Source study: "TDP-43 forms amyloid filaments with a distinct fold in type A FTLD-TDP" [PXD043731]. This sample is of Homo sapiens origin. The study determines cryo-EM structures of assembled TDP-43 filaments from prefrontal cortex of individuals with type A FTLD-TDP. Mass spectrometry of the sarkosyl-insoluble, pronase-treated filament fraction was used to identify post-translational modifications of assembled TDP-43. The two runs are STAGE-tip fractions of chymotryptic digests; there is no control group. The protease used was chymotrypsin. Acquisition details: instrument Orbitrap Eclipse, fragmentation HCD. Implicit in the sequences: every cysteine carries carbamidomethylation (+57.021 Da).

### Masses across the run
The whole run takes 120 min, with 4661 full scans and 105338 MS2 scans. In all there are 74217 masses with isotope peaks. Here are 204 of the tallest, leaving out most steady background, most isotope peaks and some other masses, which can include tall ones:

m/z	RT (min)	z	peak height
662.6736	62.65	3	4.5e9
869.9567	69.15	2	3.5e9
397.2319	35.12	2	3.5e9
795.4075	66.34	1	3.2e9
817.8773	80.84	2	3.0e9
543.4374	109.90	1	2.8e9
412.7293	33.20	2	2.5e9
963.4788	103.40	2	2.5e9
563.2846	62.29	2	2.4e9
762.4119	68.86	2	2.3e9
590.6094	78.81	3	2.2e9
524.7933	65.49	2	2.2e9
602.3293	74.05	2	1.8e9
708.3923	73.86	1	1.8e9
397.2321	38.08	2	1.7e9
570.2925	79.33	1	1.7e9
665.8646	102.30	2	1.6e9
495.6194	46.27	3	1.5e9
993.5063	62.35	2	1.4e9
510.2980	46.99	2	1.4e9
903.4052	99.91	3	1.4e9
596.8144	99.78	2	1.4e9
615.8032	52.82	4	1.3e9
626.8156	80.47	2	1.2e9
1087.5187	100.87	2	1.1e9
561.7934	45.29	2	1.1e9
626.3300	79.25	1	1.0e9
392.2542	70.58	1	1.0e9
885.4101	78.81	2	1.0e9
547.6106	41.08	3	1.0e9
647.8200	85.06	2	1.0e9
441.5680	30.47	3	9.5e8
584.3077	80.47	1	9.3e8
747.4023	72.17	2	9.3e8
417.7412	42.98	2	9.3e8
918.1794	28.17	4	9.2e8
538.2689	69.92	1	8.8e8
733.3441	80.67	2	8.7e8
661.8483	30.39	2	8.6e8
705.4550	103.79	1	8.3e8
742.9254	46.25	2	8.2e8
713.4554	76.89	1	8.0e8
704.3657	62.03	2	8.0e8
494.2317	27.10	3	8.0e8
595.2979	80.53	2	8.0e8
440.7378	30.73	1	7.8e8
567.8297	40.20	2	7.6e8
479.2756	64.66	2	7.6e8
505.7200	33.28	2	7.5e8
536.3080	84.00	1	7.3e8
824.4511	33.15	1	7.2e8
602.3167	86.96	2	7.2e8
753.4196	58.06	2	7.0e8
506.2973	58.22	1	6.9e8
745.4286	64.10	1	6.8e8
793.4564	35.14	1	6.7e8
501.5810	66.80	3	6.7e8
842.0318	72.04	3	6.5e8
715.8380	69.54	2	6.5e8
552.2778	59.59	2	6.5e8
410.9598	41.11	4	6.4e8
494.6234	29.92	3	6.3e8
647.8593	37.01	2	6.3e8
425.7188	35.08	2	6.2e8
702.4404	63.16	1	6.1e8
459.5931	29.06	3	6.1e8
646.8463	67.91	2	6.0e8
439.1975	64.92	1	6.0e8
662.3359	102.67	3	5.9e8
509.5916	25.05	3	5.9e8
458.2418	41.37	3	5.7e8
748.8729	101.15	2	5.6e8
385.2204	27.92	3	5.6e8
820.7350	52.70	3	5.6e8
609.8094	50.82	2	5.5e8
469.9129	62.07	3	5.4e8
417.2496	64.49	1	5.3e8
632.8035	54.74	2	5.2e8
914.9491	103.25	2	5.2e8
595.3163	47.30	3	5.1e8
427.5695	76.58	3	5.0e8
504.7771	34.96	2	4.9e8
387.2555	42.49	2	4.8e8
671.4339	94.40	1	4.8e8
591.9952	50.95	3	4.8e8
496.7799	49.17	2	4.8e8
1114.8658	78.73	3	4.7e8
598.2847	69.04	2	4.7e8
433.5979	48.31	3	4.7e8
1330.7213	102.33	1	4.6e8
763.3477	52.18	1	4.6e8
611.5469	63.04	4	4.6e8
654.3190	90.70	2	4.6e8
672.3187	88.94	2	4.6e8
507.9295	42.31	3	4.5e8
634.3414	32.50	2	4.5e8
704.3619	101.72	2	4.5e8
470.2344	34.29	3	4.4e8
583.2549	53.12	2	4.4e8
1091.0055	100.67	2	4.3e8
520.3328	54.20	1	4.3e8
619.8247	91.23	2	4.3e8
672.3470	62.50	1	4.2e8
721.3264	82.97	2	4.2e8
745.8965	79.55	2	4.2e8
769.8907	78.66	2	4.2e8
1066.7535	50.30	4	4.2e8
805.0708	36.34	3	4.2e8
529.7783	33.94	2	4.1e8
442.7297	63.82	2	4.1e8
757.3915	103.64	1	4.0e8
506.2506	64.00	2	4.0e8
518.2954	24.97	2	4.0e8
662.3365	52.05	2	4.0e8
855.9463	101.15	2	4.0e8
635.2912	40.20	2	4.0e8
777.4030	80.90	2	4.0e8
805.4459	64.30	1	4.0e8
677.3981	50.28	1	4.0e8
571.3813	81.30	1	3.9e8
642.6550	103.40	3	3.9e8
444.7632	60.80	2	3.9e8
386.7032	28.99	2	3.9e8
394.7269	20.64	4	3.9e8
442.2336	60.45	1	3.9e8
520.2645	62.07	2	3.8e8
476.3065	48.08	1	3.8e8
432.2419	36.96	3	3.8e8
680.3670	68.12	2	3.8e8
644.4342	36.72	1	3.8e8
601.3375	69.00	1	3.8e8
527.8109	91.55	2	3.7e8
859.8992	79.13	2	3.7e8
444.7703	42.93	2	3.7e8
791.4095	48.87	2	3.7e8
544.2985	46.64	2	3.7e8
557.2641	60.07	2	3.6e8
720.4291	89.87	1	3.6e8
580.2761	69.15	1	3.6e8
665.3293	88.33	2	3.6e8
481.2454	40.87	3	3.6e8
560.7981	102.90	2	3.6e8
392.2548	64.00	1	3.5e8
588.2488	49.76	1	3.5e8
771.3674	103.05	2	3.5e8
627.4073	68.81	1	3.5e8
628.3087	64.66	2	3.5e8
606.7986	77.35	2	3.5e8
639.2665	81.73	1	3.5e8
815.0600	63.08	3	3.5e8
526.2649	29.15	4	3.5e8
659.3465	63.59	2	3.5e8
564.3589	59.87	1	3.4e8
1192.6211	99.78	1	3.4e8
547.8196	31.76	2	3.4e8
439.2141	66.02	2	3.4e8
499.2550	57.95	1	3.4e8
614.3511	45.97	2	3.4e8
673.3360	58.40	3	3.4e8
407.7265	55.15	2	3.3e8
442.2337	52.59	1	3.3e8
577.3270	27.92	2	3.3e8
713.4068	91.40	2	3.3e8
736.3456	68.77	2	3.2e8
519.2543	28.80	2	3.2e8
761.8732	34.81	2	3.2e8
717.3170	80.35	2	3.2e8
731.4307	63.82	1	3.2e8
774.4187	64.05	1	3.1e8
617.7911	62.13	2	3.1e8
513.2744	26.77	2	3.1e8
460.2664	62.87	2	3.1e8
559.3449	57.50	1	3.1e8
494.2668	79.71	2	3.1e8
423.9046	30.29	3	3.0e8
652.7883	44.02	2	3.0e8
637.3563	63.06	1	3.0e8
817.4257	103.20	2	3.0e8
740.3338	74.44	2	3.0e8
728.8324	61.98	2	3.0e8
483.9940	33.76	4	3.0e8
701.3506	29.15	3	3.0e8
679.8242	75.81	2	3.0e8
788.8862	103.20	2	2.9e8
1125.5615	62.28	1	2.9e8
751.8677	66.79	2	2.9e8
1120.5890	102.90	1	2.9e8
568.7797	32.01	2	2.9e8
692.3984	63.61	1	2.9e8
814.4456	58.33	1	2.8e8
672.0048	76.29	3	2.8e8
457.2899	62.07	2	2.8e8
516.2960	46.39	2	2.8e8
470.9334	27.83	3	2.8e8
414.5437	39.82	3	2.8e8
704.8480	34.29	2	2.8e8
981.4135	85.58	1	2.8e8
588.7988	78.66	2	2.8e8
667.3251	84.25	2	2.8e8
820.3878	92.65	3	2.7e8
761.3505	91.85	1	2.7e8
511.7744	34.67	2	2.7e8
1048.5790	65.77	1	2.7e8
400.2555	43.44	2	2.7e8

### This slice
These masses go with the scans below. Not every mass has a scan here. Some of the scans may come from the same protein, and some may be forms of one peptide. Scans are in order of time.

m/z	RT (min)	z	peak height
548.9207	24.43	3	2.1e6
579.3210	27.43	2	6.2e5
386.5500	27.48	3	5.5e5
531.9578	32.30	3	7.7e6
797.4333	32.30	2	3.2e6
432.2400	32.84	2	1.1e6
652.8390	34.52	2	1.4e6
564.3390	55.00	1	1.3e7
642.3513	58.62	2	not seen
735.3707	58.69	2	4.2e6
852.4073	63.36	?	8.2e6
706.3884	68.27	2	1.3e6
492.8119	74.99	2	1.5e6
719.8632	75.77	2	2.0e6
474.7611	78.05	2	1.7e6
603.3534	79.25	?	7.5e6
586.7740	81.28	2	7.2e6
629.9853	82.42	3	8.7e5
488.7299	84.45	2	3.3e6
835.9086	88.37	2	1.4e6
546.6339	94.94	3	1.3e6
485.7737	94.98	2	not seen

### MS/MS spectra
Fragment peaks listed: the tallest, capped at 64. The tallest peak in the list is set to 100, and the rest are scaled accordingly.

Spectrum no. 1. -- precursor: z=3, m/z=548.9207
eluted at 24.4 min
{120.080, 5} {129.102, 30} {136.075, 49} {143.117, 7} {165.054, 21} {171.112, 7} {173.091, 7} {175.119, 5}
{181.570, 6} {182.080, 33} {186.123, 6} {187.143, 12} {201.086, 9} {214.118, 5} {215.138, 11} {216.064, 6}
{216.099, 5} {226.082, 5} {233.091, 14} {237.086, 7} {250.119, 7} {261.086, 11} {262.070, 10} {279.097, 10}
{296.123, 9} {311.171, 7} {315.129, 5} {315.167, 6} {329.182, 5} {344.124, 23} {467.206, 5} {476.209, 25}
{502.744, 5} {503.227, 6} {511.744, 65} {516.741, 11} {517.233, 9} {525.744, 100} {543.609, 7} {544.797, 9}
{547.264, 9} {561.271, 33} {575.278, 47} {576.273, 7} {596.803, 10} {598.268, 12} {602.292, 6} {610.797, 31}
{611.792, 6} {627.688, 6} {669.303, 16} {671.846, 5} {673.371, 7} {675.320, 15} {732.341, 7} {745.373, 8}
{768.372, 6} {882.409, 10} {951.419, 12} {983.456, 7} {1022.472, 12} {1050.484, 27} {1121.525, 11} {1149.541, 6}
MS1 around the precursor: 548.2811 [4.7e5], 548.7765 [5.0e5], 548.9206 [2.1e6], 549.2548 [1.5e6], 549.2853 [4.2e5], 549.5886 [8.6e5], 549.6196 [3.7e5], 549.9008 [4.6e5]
Interpretation: KTRCTSCGVVAENY
Confidence: 90%
Runners-up: n/a
Interpreted peaks: b9^2 = 525.744 | imm. Y = 136.075 | b10^2 = 575.278 | y1 = 182.080 | b11^2 = 610.797 | b9 = 1050.484 | b8^2 = 476.209 | b12^2 = 675.320 | b8 = 951.419 | b9-H2O^2 = 516.741 | y2-NH3 = 279.097 | y2 = 296.123 | int(AE) = 201.086 | b9-NH3^2 = 517.233 | int(VA) = 171.112 | int(VA-CO) = 143.117 | int(AE-CO) = 173.091 | b13^2 = 732.341 | b10 = 1149.541 | b5-H2O^2 = 315.167 | b11-NH3^2 = 602.292 | int(AEN) = 315.129 | b8-H2O^2 = 467.206

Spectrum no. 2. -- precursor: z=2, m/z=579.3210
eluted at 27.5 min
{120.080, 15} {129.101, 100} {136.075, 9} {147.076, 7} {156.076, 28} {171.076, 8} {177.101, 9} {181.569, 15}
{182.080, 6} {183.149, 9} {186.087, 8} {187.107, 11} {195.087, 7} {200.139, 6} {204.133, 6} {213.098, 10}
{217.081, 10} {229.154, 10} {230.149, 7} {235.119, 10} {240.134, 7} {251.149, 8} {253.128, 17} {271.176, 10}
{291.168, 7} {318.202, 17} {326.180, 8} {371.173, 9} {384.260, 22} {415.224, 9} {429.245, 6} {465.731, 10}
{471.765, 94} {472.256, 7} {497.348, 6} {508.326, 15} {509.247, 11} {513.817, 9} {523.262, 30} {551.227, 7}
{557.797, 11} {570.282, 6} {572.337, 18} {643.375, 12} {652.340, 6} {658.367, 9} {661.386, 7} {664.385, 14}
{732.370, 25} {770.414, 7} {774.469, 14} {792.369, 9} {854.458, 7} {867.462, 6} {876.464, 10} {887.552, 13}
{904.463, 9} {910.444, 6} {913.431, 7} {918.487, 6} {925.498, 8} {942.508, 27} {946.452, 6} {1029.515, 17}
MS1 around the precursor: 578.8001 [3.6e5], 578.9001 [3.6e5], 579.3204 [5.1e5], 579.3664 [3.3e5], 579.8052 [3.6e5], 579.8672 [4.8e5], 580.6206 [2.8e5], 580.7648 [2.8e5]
Interpretation: KSPICPALSGK
Confidence: 99%
Runners-up: n/a
Interpreted peaks: y1-H2O = 129.101 | y9^2 = 471.765 | y9 = 942.508 | y7 = 732.370 | y6 = 572.337 | y2-NH3 = 187.107 | int(PIC) = 371.173 | y9-NH3 = 925.498 | y3 = 291.168 | y2 = 204.133 | b8 = 867.462

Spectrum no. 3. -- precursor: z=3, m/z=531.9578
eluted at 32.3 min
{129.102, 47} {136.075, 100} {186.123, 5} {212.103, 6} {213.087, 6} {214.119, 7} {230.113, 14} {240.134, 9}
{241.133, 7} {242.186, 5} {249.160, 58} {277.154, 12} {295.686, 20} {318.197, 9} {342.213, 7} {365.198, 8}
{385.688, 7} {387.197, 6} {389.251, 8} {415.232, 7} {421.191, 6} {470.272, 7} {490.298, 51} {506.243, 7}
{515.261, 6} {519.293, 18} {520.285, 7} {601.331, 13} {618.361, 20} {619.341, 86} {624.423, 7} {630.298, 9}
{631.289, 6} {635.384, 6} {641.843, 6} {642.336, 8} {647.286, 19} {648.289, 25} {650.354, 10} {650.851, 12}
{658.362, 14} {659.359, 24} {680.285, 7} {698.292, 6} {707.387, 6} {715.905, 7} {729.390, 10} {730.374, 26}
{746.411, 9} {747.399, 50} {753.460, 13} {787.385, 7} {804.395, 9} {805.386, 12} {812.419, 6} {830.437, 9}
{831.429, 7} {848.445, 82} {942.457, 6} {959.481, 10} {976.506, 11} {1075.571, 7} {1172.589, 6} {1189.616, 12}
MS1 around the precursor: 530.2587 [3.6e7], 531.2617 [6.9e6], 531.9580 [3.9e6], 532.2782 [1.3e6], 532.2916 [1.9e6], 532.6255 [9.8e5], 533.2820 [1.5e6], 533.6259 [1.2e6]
Interpretation: YLKNVQTQETRTL
Confidence: 99%
Runners-up: n/a
Interpreted peaks: imm. Y = 136.075 | y5 = 619.341 | y7 = 848.445 | a2 = 249.160 | y4 = 490.298 | y6 = 747.399 | y6-NH3 = 730.374 | y11^2 = 659.359 | b5 = 618.361 | b4 = 519.293 | int(QT) = 230.113 | b5-NH3 = 601.331 | b2 = 277.154 | y10 = 1189.616 | y11-NH3^2 = 650.851 | y8 = 976.506 | y11-H2O^2 = 650.354 | b6-NH3 = 729.390 | y8-NH3 = 959.481 | b7-NH3 = 830.437 | b6-NH3^2 = 365.198 | y3 = 389.251 | int(KNV) = 342.213 | y9 = 1075.571 | int(NV) = 214.119 | int(KNVQ) = 470.272 | y12^2 = 715.905 | b7-H2O^2 = 415.232 | y12-NH3^2 = 707.387 | int(ETR) = 387.197 | int(QT-H2O) = 212.103 | y10-NH3 = 1172.589 | int(LK) = 242.186 | y3-H2O^2 = 186.123

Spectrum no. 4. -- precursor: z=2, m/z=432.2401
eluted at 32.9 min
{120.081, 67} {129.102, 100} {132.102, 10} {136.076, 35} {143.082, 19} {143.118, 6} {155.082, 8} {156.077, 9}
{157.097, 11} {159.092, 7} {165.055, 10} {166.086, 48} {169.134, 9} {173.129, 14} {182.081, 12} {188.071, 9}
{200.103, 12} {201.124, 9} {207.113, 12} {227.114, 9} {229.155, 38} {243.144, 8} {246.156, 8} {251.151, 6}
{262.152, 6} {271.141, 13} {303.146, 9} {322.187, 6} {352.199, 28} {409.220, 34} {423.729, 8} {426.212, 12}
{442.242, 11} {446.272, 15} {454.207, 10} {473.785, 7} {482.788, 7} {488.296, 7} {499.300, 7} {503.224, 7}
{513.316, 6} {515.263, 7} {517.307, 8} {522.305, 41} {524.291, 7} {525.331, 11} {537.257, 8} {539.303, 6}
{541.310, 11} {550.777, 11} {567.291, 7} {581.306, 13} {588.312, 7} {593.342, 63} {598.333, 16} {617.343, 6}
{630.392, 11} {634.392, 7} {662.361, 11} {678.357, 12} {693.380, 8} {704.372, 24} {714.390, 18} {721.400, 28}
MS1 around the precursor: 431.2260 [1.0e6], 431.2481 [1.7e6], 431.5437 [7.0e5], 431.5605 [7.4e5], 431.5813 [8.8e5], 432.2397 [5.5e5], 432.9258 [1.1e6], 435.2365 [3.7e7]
Interpretation: AAQAISRF
Confidence: 95%
Runners-up: n/a
Interpreted peaks: imm. F = 120.081 | y5 = 593.342 | y1 = 166.086 | y4 = 522.305 | y3 = 409.220 | y6-H2O^2 = 352.199 | y6 = 721.400 | y6-NH3 = 704.372 | b2 = 143.082 | b3 = 271.141 | p-NH3^2 = 423.729 | a3 = 243.144 | y2 = 322.187

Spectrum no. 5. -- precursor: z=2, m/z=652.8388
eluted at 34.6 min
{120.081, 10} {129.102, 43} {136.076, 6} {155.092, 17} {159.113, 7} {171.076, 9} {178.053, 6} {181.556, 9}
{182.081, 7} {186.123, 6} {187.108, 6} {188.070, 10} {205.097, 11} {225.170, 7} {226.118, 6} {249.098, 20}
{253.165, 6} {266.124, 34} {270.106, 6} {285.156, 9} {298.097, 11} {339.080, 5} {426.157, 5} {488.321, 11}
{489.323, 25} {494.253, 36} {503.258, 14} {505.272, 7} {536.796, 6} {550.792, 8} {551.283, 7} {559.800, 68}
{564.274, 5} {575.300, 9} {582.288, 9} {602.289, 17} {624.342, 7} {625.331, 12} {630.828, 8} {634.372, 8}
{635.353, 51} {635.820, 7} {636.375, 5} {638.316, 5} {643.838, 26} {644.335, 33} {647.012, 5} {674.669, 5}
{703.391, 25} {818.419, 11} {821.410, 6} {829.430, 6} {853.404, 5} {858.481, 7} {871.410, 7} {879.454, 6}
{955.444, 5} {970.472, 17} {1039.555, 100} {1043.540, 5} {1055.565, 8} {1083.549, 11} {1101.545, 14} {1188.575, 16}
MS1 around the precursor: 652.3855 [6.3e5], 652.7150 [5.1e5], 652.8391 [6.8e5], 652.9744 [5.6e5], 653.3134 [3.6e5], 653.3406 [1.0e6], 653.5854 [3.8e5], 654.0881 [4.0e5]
Interpretation: VSGSRDGTARIW
Confidence: 90%
Runners-up: n/a
Interpreted peaks: b10^2 = 494.253 | p-NH3^2 = 644.335 | p-H2O^2 = 643.838 | y6 = 703.391 | b6 = 602.289 | b10-NH3 = 970.472 | y11-NH3 = 1188.575 | y10-NH3 = 1101.545 | y1 = 205.097 | b11-NH3 = 1083.549 | y7 = 818.419 | b11^2 = 550.792 | y10-NH3^2 = 551.283 | a2 = 159.113 | b3-H2O = 226.118 | b2 = 187.108 | y9-H2O = 1043.540

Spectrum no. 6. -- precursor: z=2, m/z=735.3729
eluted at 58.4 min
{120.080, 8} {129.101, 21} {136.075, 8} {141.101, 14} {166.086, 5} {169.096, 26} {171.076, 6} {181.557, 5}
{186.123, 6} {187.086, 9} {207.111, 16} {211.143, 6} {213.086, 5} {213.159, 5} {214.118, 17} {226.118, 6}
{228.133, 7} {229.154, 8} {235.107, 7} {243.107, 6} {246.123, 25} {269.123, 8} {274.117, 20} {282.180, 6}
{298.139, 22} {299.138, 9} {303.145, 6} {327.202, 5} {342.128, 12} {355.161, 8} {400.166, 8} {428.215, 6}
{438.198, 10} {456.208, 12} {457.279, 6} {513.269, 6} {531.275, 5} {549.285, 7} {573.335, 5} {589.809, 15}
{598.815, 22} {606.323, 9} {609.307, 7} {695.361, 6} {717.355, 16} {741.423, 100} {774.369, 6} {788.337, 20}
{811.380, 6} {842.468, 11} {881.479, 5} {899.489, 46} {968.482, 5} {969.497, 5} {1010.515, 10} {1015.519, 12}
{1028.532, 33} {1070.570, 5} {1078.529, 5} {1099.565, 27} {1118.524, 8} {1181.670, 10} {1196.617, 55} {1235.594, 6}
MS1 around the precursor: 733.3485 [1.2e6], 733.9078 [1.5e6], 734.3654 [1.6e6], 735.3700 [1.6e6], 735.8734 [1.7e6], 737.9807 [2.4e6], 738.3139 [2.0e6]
Interpretation: SWPAEGTPASTRPL
Confidence: 99%
Runners-up: n/a
Interpreted peaks: y7 = 741.423 | y12 = 1196.617 | y9 = 899.489 | y10 = 1028.532 | y11 = 1099.565 | int(PA) = 169.096 | a2 = 246.123 | y12^2 = 598.815 | int(PAE) = 298.139 | b2 = 274.117 | y12-H2O^2 = 589.809 | int(PA-CO) = 141.101 | int(PAEGT) = 456.208 | y8 = 842.468 | y10-H2O = 1010.515 | int(PAEG) = 355.161 | y2 = 229.154 | y2-H2O = 211.143 | y9-H2O = 881.479 | y5 = 573.335

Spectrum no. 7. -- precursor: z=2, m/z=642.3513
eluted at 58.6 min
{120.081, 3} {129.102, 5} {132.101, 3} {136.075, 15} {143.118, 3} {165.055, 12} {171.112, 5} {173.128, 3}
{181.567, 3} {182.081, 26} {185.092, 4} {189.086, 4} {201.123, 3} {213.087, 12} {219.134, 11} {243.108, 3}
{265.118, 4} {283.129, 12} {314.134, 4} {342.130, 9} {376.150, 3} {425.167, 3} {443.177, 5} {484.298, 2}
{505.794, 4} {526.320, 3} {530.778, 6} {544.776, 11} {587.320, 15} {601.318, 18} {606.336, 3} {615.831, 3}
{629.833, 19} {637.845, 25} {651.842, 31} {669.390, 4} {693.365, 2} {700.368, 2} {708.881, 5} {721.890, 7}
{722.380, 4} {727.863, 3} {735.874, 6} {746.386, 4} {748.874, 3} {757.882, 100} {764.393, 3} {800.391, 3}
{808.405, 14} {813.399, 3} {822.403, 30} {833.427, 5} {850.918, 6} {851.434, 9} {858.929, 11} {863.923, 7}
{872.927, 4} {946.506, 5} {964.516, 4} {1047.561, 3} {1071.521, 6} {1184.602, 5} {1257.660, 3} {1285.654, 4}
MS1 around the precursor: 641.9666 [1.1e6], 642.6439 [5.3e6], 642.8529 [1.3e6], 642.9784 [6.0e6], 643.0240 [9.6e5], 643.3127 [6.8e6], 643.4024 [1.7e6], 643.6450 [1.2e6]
Interpretation: AVLQGHSASITSL
Confidence: 65%
Runners-up: AVLQGHSASITSI, probability 25%
The I/L forms fit the peaks equally well.
Interpreted peaks, taking the likeliest candidate: y2 = 219.134 | b9 = 851.434 | b9-H2O = 833.427 | b10-H2O = 946.506 | b2 = 171.112 | b10 = 964.516 | b8-H2O = 746.386 | y1 = 132.101 | y2-H2O = 201.123 | b6 = 606.336 | b11-H2O = 1047.561 | a2 = 143.118 | b7 = 693.365

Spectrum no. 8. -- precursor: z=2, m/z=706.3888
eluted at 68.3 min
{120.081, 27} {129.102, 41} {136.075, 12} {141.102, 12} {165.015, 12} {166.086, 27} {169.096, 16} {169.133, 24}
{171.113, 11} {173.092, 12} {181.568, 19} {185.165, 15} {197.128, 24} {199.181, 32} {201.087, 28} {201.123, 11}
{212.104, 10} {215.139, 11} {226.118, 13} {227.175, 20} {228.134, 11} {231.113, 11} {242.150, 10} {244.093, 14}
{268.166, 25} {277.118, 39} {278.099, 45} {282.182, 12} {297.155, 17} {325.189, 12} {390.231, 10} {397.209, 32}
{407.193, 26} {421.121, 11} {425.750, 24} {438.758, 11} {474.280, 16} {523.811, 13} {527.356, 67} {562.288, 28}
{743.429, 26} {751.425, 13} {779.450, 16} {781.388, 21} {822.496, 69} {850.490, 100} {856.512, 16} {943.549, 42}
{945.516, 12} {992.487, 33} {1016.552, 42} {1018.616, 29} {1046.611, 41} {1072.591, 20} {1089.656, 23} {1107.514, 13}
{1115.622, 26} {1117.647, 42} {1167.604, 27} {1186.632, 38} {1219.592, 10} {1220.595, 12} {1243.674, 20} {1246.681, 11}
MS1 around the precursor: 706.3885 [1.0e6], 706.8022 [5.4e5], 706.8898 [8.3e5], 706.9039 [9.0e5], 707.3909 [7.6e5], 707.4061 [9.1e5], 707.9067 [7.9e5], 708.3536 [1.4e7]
Interpretation: APQVAARGVPVAEF
Confidence: 99%
Runners-up: n/a
Interpreted peaks: b9 = 850.490 | a9 = 822.496 | y10 = 1016.552 | b12 = 1117.647 | b11 = 1046.611 | y2-H2O = 277.118 | int(PVAE) = 397.209 | a11 = 1018.616 | y5 = 562.288 | y1 = 166.086 | imm. F = 120.081 | y11 = 1115.622 | int(PVA) = 268.166 | b9^2 = 425.750 | a12 = 1089.656 | y12 = 1243.674 | b3 = 297.155 | b10^2 = 474.280 | b2 = 169.096 | b11^2 = 523.811 | b8 = 751.425 | a2 = 141.102 | y9 = 945.516 | int(PQV) = 325.189 | b13 = 1246.681 | int(VAA) = 242.150

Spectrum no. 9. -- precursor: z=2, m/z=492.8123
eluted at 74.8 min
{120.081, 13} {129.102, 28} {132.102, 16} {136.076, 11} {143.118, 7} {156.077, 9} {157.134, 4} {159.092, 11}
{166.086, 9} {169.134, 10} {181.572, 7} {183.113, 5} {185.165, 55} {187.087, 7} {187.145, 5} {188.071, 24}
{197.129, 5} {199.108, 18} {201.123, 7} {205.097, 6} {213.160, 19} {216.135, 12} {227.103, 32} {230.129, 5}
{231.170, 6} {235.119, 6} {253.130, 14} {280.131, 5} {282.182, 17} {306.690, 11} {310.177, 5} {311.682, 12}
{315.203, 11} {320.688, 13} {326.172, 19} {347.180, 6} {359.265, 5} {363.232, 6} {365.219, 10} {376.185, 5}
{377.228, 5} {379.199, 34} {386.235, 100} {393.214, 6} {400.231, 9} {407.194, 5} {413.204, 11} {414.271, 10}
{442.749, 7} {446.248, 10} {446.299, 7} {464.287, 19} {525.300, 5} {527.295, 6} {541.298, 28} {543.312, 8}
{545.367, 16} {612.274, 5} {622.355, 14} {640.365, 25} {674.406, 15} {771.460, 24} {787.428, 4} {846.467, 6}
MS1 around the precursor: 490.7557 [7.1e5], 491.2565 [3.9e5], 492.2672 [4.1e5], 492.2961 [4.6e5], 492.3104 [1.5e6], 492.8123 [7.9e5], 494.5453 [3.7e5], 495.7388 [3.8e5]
Interpretation: VLPEVSKVL picked at isotope +1
Confidence: 99%
Runners-up: n/a
Interpreted peaks: y7^2 = 386.235 | a2 = 185.165 | int(PEVSK) = 541.298 | int(PEVSKV) = 640.365 | y7 = 771.460 | int(PEV) = 326.172 | b2 = 213.160 | y5 = 545.367 | y1 = 132.102 | y6 = 674.406 | int(VSK) = 315.203 | int(PEVS) = 413.204 | int(VSKV) = 414.271 | y4 = 446.299 | y2 = 231.170 | b7^2 = 377.228 | y3 = 359.265

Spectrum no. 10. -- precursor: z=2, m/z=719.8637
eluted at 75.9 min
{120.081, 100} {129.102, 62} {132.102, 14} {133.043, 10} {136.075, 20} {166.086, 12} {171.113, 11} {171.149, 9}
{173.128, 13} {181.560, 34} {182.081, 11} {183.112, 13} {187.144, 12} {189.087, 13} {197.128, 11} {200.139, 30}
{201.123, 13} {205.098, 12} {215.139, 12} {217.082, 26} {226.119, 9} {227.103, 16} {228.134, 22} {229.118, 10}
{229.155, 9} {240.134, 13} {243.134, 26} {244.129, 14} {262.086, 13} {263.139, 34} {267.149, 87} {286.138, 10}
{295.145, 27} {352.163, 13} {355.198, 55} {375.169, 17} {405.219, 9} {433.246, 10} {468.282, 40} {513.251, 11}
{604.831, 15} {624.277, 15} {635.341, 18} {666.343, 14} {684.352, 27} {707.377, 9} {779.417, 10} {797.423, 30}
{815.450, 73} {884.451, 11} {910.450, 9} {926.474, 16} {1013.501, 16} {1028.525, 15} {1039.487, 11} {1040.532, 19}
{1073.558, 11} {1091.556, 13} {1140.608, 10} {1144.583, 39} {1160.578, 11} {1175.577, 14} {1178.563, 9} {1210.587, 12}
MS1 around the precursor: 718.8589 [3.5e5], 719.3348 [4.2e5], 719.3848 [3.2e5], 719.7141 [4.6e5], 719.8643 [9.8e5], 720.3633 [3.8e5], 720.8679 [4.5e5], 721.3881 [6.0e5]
Interpretation: FFGSGQPEKISEL
Confidence: 99%
Runners-up: n/a
Interpreted peaks: imm. F = 120.081 | a2 = 267.149 | y7 = 815.450 | int(PEK) = 355.198 | int(PEKI) = 468.282 | y11 = 1144.583 | b2 = 295.145 | int(PEKISE) = 684.352 | y2-H2O = 243.134 | y8-NH3 = 926.474 | b6 = 624.277 | y1 = 132.102 | b10 = 1091.556 | b3 = 352.163 | b11-H2O = 1160.578

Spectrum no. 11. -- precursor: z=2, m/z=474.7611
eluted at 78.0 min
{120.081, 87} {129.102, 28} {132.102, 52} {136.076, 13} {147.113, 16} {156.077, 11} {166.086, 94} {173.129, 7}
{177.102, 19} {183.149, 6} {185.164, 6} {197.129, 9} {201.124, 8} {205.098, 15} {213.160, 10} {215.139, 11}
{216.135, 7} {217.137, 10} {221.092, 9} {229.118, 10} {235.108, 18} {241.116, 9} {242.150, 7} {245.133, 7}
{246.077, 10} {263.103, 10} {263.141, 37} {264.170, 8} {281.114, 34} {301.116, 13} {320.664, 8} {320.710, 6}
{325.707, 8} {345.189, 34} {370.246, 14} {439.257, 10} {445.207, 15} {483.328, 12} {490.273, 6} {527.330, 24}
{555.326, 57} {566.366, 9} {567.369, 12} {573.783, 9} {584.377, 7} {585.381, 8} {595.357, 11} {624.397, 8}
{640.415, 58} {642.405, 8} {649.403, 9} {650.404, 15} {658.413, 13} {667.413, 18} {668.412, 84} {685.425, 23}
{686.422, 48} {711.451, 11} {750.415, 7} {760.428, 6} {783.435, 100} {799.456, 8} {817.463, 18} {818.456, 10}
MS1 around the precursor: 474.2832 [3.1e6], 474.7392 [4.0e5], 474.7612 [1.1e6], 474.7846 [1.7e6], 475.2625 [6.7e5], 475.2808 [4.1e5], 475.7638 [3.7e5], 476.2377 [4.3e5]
Interpretation: STRPLLDF
Confidence: 95%
Runners-up: n/a
Interpreted peaks: b7 = 783.435 | y1 = 166.086 | imm. F = 120.081 | b6 = 668.412 | a6 = 640.415 | b5 = 555.326 | y2 = 281.114 | b3 = 345.189 | a5 = 527.330 | b6-H2O = 650.404 | int(PLLD) = 439.257 | int(LD) = 229.118 | y2-H2O = 263.103 | int(LD-CO) = 201.124 | b6-H2O^2 = 325.707

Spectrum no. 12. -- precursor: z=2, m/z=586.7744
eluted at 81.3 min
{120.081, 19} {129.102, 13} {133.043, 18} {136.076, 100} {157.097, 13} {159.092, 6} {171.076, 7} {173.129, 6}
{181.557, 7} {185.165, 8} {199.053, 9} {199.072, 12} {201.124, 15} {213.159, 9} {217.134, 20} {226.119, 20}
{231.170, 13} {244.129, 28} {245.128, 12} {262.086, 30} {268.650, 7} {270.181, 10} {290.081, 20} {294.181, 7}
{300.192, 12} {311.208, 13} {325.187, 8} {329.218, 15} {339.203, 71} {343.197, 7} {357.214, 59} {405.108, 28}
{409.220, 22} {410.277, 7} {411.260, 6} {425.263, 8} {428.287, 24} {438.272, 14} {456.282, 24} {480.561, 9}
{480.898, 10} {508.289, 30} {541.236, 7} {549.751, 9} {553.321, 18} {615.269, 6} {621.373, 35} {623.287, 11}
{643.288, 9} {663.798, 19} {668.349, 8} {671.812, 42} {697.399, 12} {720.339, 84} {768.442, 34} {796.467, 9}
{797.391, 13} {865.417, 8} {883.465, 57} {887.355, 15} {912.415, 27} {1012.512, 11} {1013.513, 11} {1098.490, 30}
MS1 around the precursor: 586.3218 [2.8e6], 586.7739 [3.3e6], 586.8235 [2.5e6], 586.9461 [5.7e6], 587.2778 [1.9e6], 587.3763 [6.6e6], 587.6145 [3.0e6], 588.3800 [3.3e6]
Interpretation: CEDFLVRSF
Confidence: 99%
Runners-up: n/a
Interpreted peaks: y7 = 883.465 | y5 = 621.373 | y6 = 768.442 | a2 = 262.086 | y4 = 508.289 | b3 = 405.108 | y3 = 409.220 | b2 = 290.081 | imm. F = 120.081 | a1 = 133.043 | y8 13C = 1013.513 | y8 = 1012.512
Probable co-eluting peptide: VGYPPFWDEDQHRL/3 at m/z 586.95, with b2 = 157.097 | y3 = 425.263 | y4 = 553.321 | y5 = 668.349 | y6 = 797.391 | y7 = 912.415 | y8 = 1098.490

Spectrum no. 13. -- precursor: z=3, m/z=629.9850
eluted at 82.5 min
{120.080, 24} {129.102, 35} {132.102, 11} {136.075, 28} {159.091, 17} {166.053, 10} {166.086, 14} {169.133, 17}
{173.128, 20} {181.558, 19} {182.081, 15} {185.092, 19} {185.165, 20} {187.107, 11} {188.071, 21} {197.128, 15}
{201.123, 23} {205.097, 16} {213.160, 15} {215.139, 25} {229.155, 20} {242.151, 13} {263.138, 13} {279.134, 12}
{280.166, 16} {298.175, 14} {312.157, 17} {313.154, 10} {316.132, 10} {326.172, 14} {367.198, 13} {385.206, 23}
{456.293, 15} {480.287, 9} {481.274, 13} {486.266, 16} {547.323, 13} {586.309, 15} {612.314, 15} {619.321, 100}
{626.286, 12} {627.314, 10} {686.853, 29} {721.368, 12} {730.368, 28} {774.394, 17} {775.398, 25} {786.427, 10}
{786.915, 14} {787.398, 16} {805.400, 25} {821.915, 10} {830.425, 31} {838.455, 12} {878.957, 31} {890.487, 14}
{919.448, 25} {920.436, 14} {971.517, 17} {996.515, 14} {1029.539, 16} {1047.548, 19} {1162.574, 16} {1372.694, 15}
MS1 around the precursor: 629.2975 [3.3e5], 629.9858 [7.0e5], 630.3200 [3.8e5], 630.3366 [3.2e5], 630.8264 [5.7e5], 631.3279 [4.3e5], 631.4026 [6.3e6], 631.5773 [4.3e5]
Interpretation: MPSLSPIDKNWPSRPY
Confidence: 99%
Runners-up: n/a
Interpreted peaks: y5 = 619.321 | y15^2 = 878.957 | y14^2 = 830.425 | y11^2 = 686.853 | imm. Y = 136.075 | y12^2 = 730.368 | y7 = 919.448 | y6 = 805.400 | int(PSLS) = 385.206 | y8 = 1047.548 | imm. W = 159.091 | int(PSL-H2O) = 280.166 | y9 = 1162.574 | y6-H2O = 787.398 | y8-H2O = 1029.539 | y1 = 182.081 | y15^3 = 586.309 | y11 = 1372.694 | int(PID) = 326.172 | int(PSL) = 298.175 | y13^2 = 786.915 | y2 = 279.134 | y12-H2O^2 = 721.368 | b3 = 316.132 | y14-NH3^2 = 821.915

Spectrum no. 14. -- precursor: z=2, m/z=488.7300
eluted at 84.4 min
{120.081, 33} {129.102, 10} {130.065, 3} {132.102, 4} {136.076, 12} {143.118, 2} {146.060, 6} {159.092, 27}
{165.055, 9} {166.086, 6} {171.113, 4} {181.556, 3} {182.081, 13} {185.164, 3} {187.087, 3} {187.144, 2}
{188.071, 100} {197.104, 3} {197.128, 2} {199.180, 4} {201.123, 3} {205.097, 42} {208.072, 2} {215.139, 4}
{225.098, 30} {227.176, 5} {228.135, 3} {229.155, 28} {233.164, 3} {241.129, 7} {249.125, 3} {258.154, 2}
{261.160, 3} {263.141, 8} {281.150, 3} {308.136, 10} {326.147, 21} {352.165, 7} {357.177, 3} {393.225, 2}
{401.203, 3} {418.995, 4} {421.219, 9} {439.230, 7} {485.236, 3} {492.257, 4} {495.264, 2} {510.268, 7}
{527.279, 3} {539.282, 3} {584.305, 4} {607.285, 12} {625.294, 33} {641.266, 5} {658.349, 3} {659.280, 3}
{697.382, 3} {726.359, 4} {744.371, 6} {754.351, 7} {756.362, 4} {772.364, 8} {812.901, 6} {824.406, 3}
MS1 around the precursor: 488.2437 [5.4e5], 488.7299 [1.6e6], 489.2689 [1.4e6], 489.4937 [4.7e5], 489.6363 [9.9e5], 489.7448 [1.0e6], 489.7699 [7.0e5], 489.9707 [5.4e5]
Interpretation: SHTIADFW
Confidence: 99%
Runners-up: n/a
Interpreted peaks: y1 = 205.097 | imm. F = 120.081 | b6 = 625.294 | b2 = 225.098 | imm. W = 159.092 | b3 = 326.147 | b6-H2O = 607.285 | b3-H2O = 308.136 | b4-H2O = 421.219 | b7 = 772.364 | b7-H2O = 754.351 | b4 = 439.230 | b5 = 510.268 | y2 = 352.165 | a7 = 744.371 | int(TI) = 215.139 | b5-H2O = 492.257 | a2 = 197.104 | int(TIAD) = 401.203 | y1-H2O = 187.087 | int(TI-CO) = 187.144 | int(TI-H2O) = 197.128

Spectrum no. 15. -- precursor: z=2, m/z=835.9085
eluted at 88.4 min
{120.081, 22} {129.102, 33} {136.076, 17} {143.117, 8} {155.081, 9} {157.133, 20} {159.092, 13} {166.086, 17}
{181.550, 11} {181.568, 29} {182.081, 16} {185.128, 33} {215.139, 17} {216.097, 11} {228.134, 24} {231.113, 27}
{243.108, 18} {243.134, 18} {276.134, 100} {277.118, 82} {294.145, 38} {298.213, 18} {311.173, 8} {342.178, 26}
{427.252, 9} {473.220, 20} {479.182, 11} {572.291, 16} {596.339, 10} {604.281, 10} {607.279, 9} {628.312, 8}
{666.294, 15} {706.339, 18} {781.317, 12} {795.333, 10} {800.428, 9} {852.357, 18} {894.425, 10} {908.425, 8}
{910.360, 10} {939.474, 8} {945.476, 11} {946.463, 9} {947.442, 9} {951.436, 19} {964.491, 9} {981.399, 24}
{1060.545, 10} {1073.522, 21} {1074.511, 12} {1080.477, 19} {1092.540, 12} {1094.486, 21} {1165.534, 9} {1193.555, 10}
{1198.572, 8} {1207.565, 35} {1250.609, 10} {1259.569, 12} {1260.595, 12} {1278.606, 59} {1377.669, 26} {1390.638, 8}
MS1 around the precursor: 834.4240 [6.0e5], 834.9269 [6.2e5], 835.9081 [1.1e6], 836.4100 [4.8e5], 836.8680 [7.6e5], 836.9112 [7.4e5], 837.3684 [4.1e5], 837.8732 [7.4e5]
Interpretation: ALIEGGMKYEDAVQF
Confidence: 99%
Runners-up: n/a
Interpreted peaks: y2-H2O = 276.134 | y2-NH3 = 277.118 | b12 = 1278.606 | y2 = 294.145 | b11 = 1207.565 | b2 = 185.128 | b13 = 1377.669 | imm. F = 120.081 | a2 = 157.133 | b3 = 298.213 | y1 = 166.086 | imm. Y = 136.076 | b12-H2O = 1260.595 | b10 = 1092.540 | b10-H2O = 1074.511 | b9-H2O = 945.476 | b11^2 = 604.281 | a12 = 1250.609 | b4 = 427.252 | b8 = 800.428 | b9-NH3 = 946.463

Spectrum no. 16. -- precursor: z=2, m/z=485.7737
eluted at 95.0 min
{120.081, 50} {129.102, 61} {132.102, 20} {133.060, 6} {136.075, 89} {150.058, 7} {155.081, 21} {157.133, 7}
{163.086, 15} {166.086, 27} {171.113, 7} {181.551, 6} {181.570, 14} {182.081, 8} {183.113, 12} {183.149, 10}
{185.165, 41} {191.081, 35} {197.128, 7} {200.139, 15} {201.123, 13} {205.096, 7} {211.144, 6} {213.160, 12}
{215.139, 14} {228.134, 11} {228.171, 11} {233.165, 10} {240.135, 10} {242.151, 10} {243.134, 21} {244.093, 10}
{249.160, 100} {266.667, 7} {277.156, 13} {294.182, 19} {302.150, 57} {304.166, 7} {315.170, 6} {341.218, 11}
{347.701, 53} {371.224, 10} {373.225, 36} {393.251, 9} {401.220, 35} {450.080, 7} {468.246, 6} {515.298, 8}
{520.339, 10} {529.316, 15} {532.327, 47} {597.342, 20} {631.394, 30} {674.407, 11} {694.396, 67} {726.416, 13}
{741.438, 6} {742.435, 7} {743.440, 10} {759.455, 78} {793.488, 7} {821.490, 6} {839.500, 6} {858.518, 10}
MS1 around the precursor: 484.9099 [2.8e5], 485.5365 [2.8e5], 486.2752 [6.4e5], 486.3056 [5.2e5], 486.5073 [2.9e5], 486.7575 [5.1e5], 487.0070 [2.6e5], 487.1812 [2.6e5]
Interpretation: YLPGFVKF
Confidence: 90%
Runners-up: n/a
Interpreted peaks: a2 = 249.160 | imm. Y = 136.075 | y6 = 694.396 | int(PGF) = 302.150 | y6^2 = 347.701 | imm. F = 120.081 | int(PGFV) = 401.220 | y1 = 166.086 | y5 = 597.342 | y2 = 294.182 | int(PGFVK) = 529.316 | b2 = 277.156 | y3 = 393.251 | int(GFV) = 304.166

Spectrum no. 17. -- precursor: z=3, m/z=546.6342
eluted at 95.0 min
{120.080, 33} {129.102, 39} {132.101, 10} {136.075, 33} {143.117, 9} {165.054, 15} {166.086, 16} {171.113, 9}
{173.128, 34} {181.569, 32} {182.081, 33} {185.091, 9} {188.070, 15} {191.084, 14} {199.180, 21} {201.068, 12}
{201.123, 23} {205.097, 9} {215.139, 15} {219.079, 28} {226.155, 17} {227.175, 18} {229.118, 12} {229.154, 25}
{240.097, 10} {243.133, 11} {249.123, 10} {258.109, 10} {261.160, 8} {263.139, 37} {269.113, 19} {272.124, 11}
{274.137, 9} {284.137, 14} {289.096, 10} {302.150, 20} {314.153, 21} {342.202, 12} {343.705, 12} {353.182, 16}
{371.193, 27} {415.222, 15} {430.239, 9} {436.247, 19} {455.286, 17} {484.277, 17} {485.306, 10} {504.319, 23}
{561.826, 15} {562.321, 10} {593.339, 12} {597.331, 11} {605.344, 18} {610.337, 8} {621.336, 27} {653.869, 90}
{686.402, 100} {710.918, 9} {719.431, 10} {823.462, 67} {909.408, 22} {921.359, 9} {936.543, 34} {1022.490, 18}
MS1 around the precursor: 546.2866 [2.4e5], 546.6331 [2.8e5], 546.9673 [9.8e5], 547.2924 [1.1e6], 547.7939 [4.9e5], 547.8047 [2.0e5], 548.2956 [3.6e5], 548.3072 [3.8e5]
Interpretation: MSIPSSVIHPAMVRL
Confidence: 99%
Runners-up: n/a
Interpreted peaks: y6 = 686.402 | y12^2 = 653.869 | y7 = 823.462 | y8 = 936.543 | b2 = 219.079 | int(PSSV) = 371.193 | int(PSSVIH) = 621.336 | b3-H2O = 314.153 | y12^3 = 436.247 | y11^2 = 605.344 | int(PSSVI) = 484.277 | y10^2 = 561.826 | a2 = 191.084 | b2-H2O = 201.068 | y6^2 = 343.705 | int(PSS) = 272.124 | y1 = 132.101

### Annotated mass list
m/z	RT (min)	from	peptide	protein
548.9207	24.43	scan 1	KTRCTSCGVVAENY	SIRT5
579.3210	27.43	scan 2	KSPICPALSGK	SIRT5
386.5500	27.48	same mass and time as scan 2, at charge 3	KSPICPALSGK	SIRT5
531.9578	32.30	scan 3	YLKNVQTQETRTL	PTPRN
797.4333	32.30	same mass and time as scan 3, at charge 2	YLKNVQTQETRTL	PTPRN
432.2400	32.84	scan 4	AAQAISRF	EIF2B4
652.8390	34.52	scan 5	VSGSRDGTARIW	PHIP (or a close relative)
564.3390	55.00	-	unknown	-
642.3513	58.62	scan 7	AVLQGHSASITSL (I or L uncertain)	PHIP (or a close relative)
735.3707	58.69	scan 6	SWPAEGTPASTRPL	PTPRN
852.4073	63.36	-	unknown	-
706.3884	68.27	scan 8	APQVAARGVPVAEF	SIRT5
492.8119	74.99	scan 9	VLPEVSKVL picked at isotope +1	EIF2B4
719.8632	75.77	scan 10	FFGSGQPEKISEL	PHIP
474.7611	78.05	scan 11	STRPLLDF	PTPRN
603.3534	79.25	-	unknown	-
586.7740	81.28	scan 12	CEDFLVRSF	PTPRN (or a close relative)
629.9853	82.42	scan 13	MPSLSPIDKNWPSRPY	MYO1B
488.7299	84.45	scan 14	SHTIADFW	PTPRN
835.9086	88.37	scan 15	ALIEGGMKYEDAVQF	PTP4A1
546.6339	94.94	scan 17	MSIPSSVIHPAMVRL	EIF2B4
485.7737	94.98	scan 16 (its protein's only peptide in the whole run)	YLPGFVKF	PSMD5 (rests on one peptide)

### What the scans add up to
- Scans 1, 2 and 8: 3 peptides of NAD-dependent protein deacylase sirtuin-5, mitochondrial (SIRT5, Q9NXA8). These scans cover residues 163-187 and 261-274 of its 310 residues.
- Scans 3, 6, 11, 12 and 14: 5 peptides of Receptor-type tyrosine-protein phosphatase-like N (PTPRN, Q16849). These scans cover residues 788-795, 846-867 and 874-890 of its 979 residues. 1 of the peptides could also come from a close relative.
- Scans 4, 9 and 17: 3 peptides of Translation initiation factor eIF2B subunit delta (EIF2B4, Q9UI10). These scans cover residues 196-210, 315-322 and 394-402 of its 523 residues.
- Scans 5, 7 and 10: 3 peptides of PH-interacting protein (PHIP, Q8WWQ0). These scans cover residues 261-273, 349-361 and 381-392 of its 1821 residues. 2 of the peptides could also come from a close relative.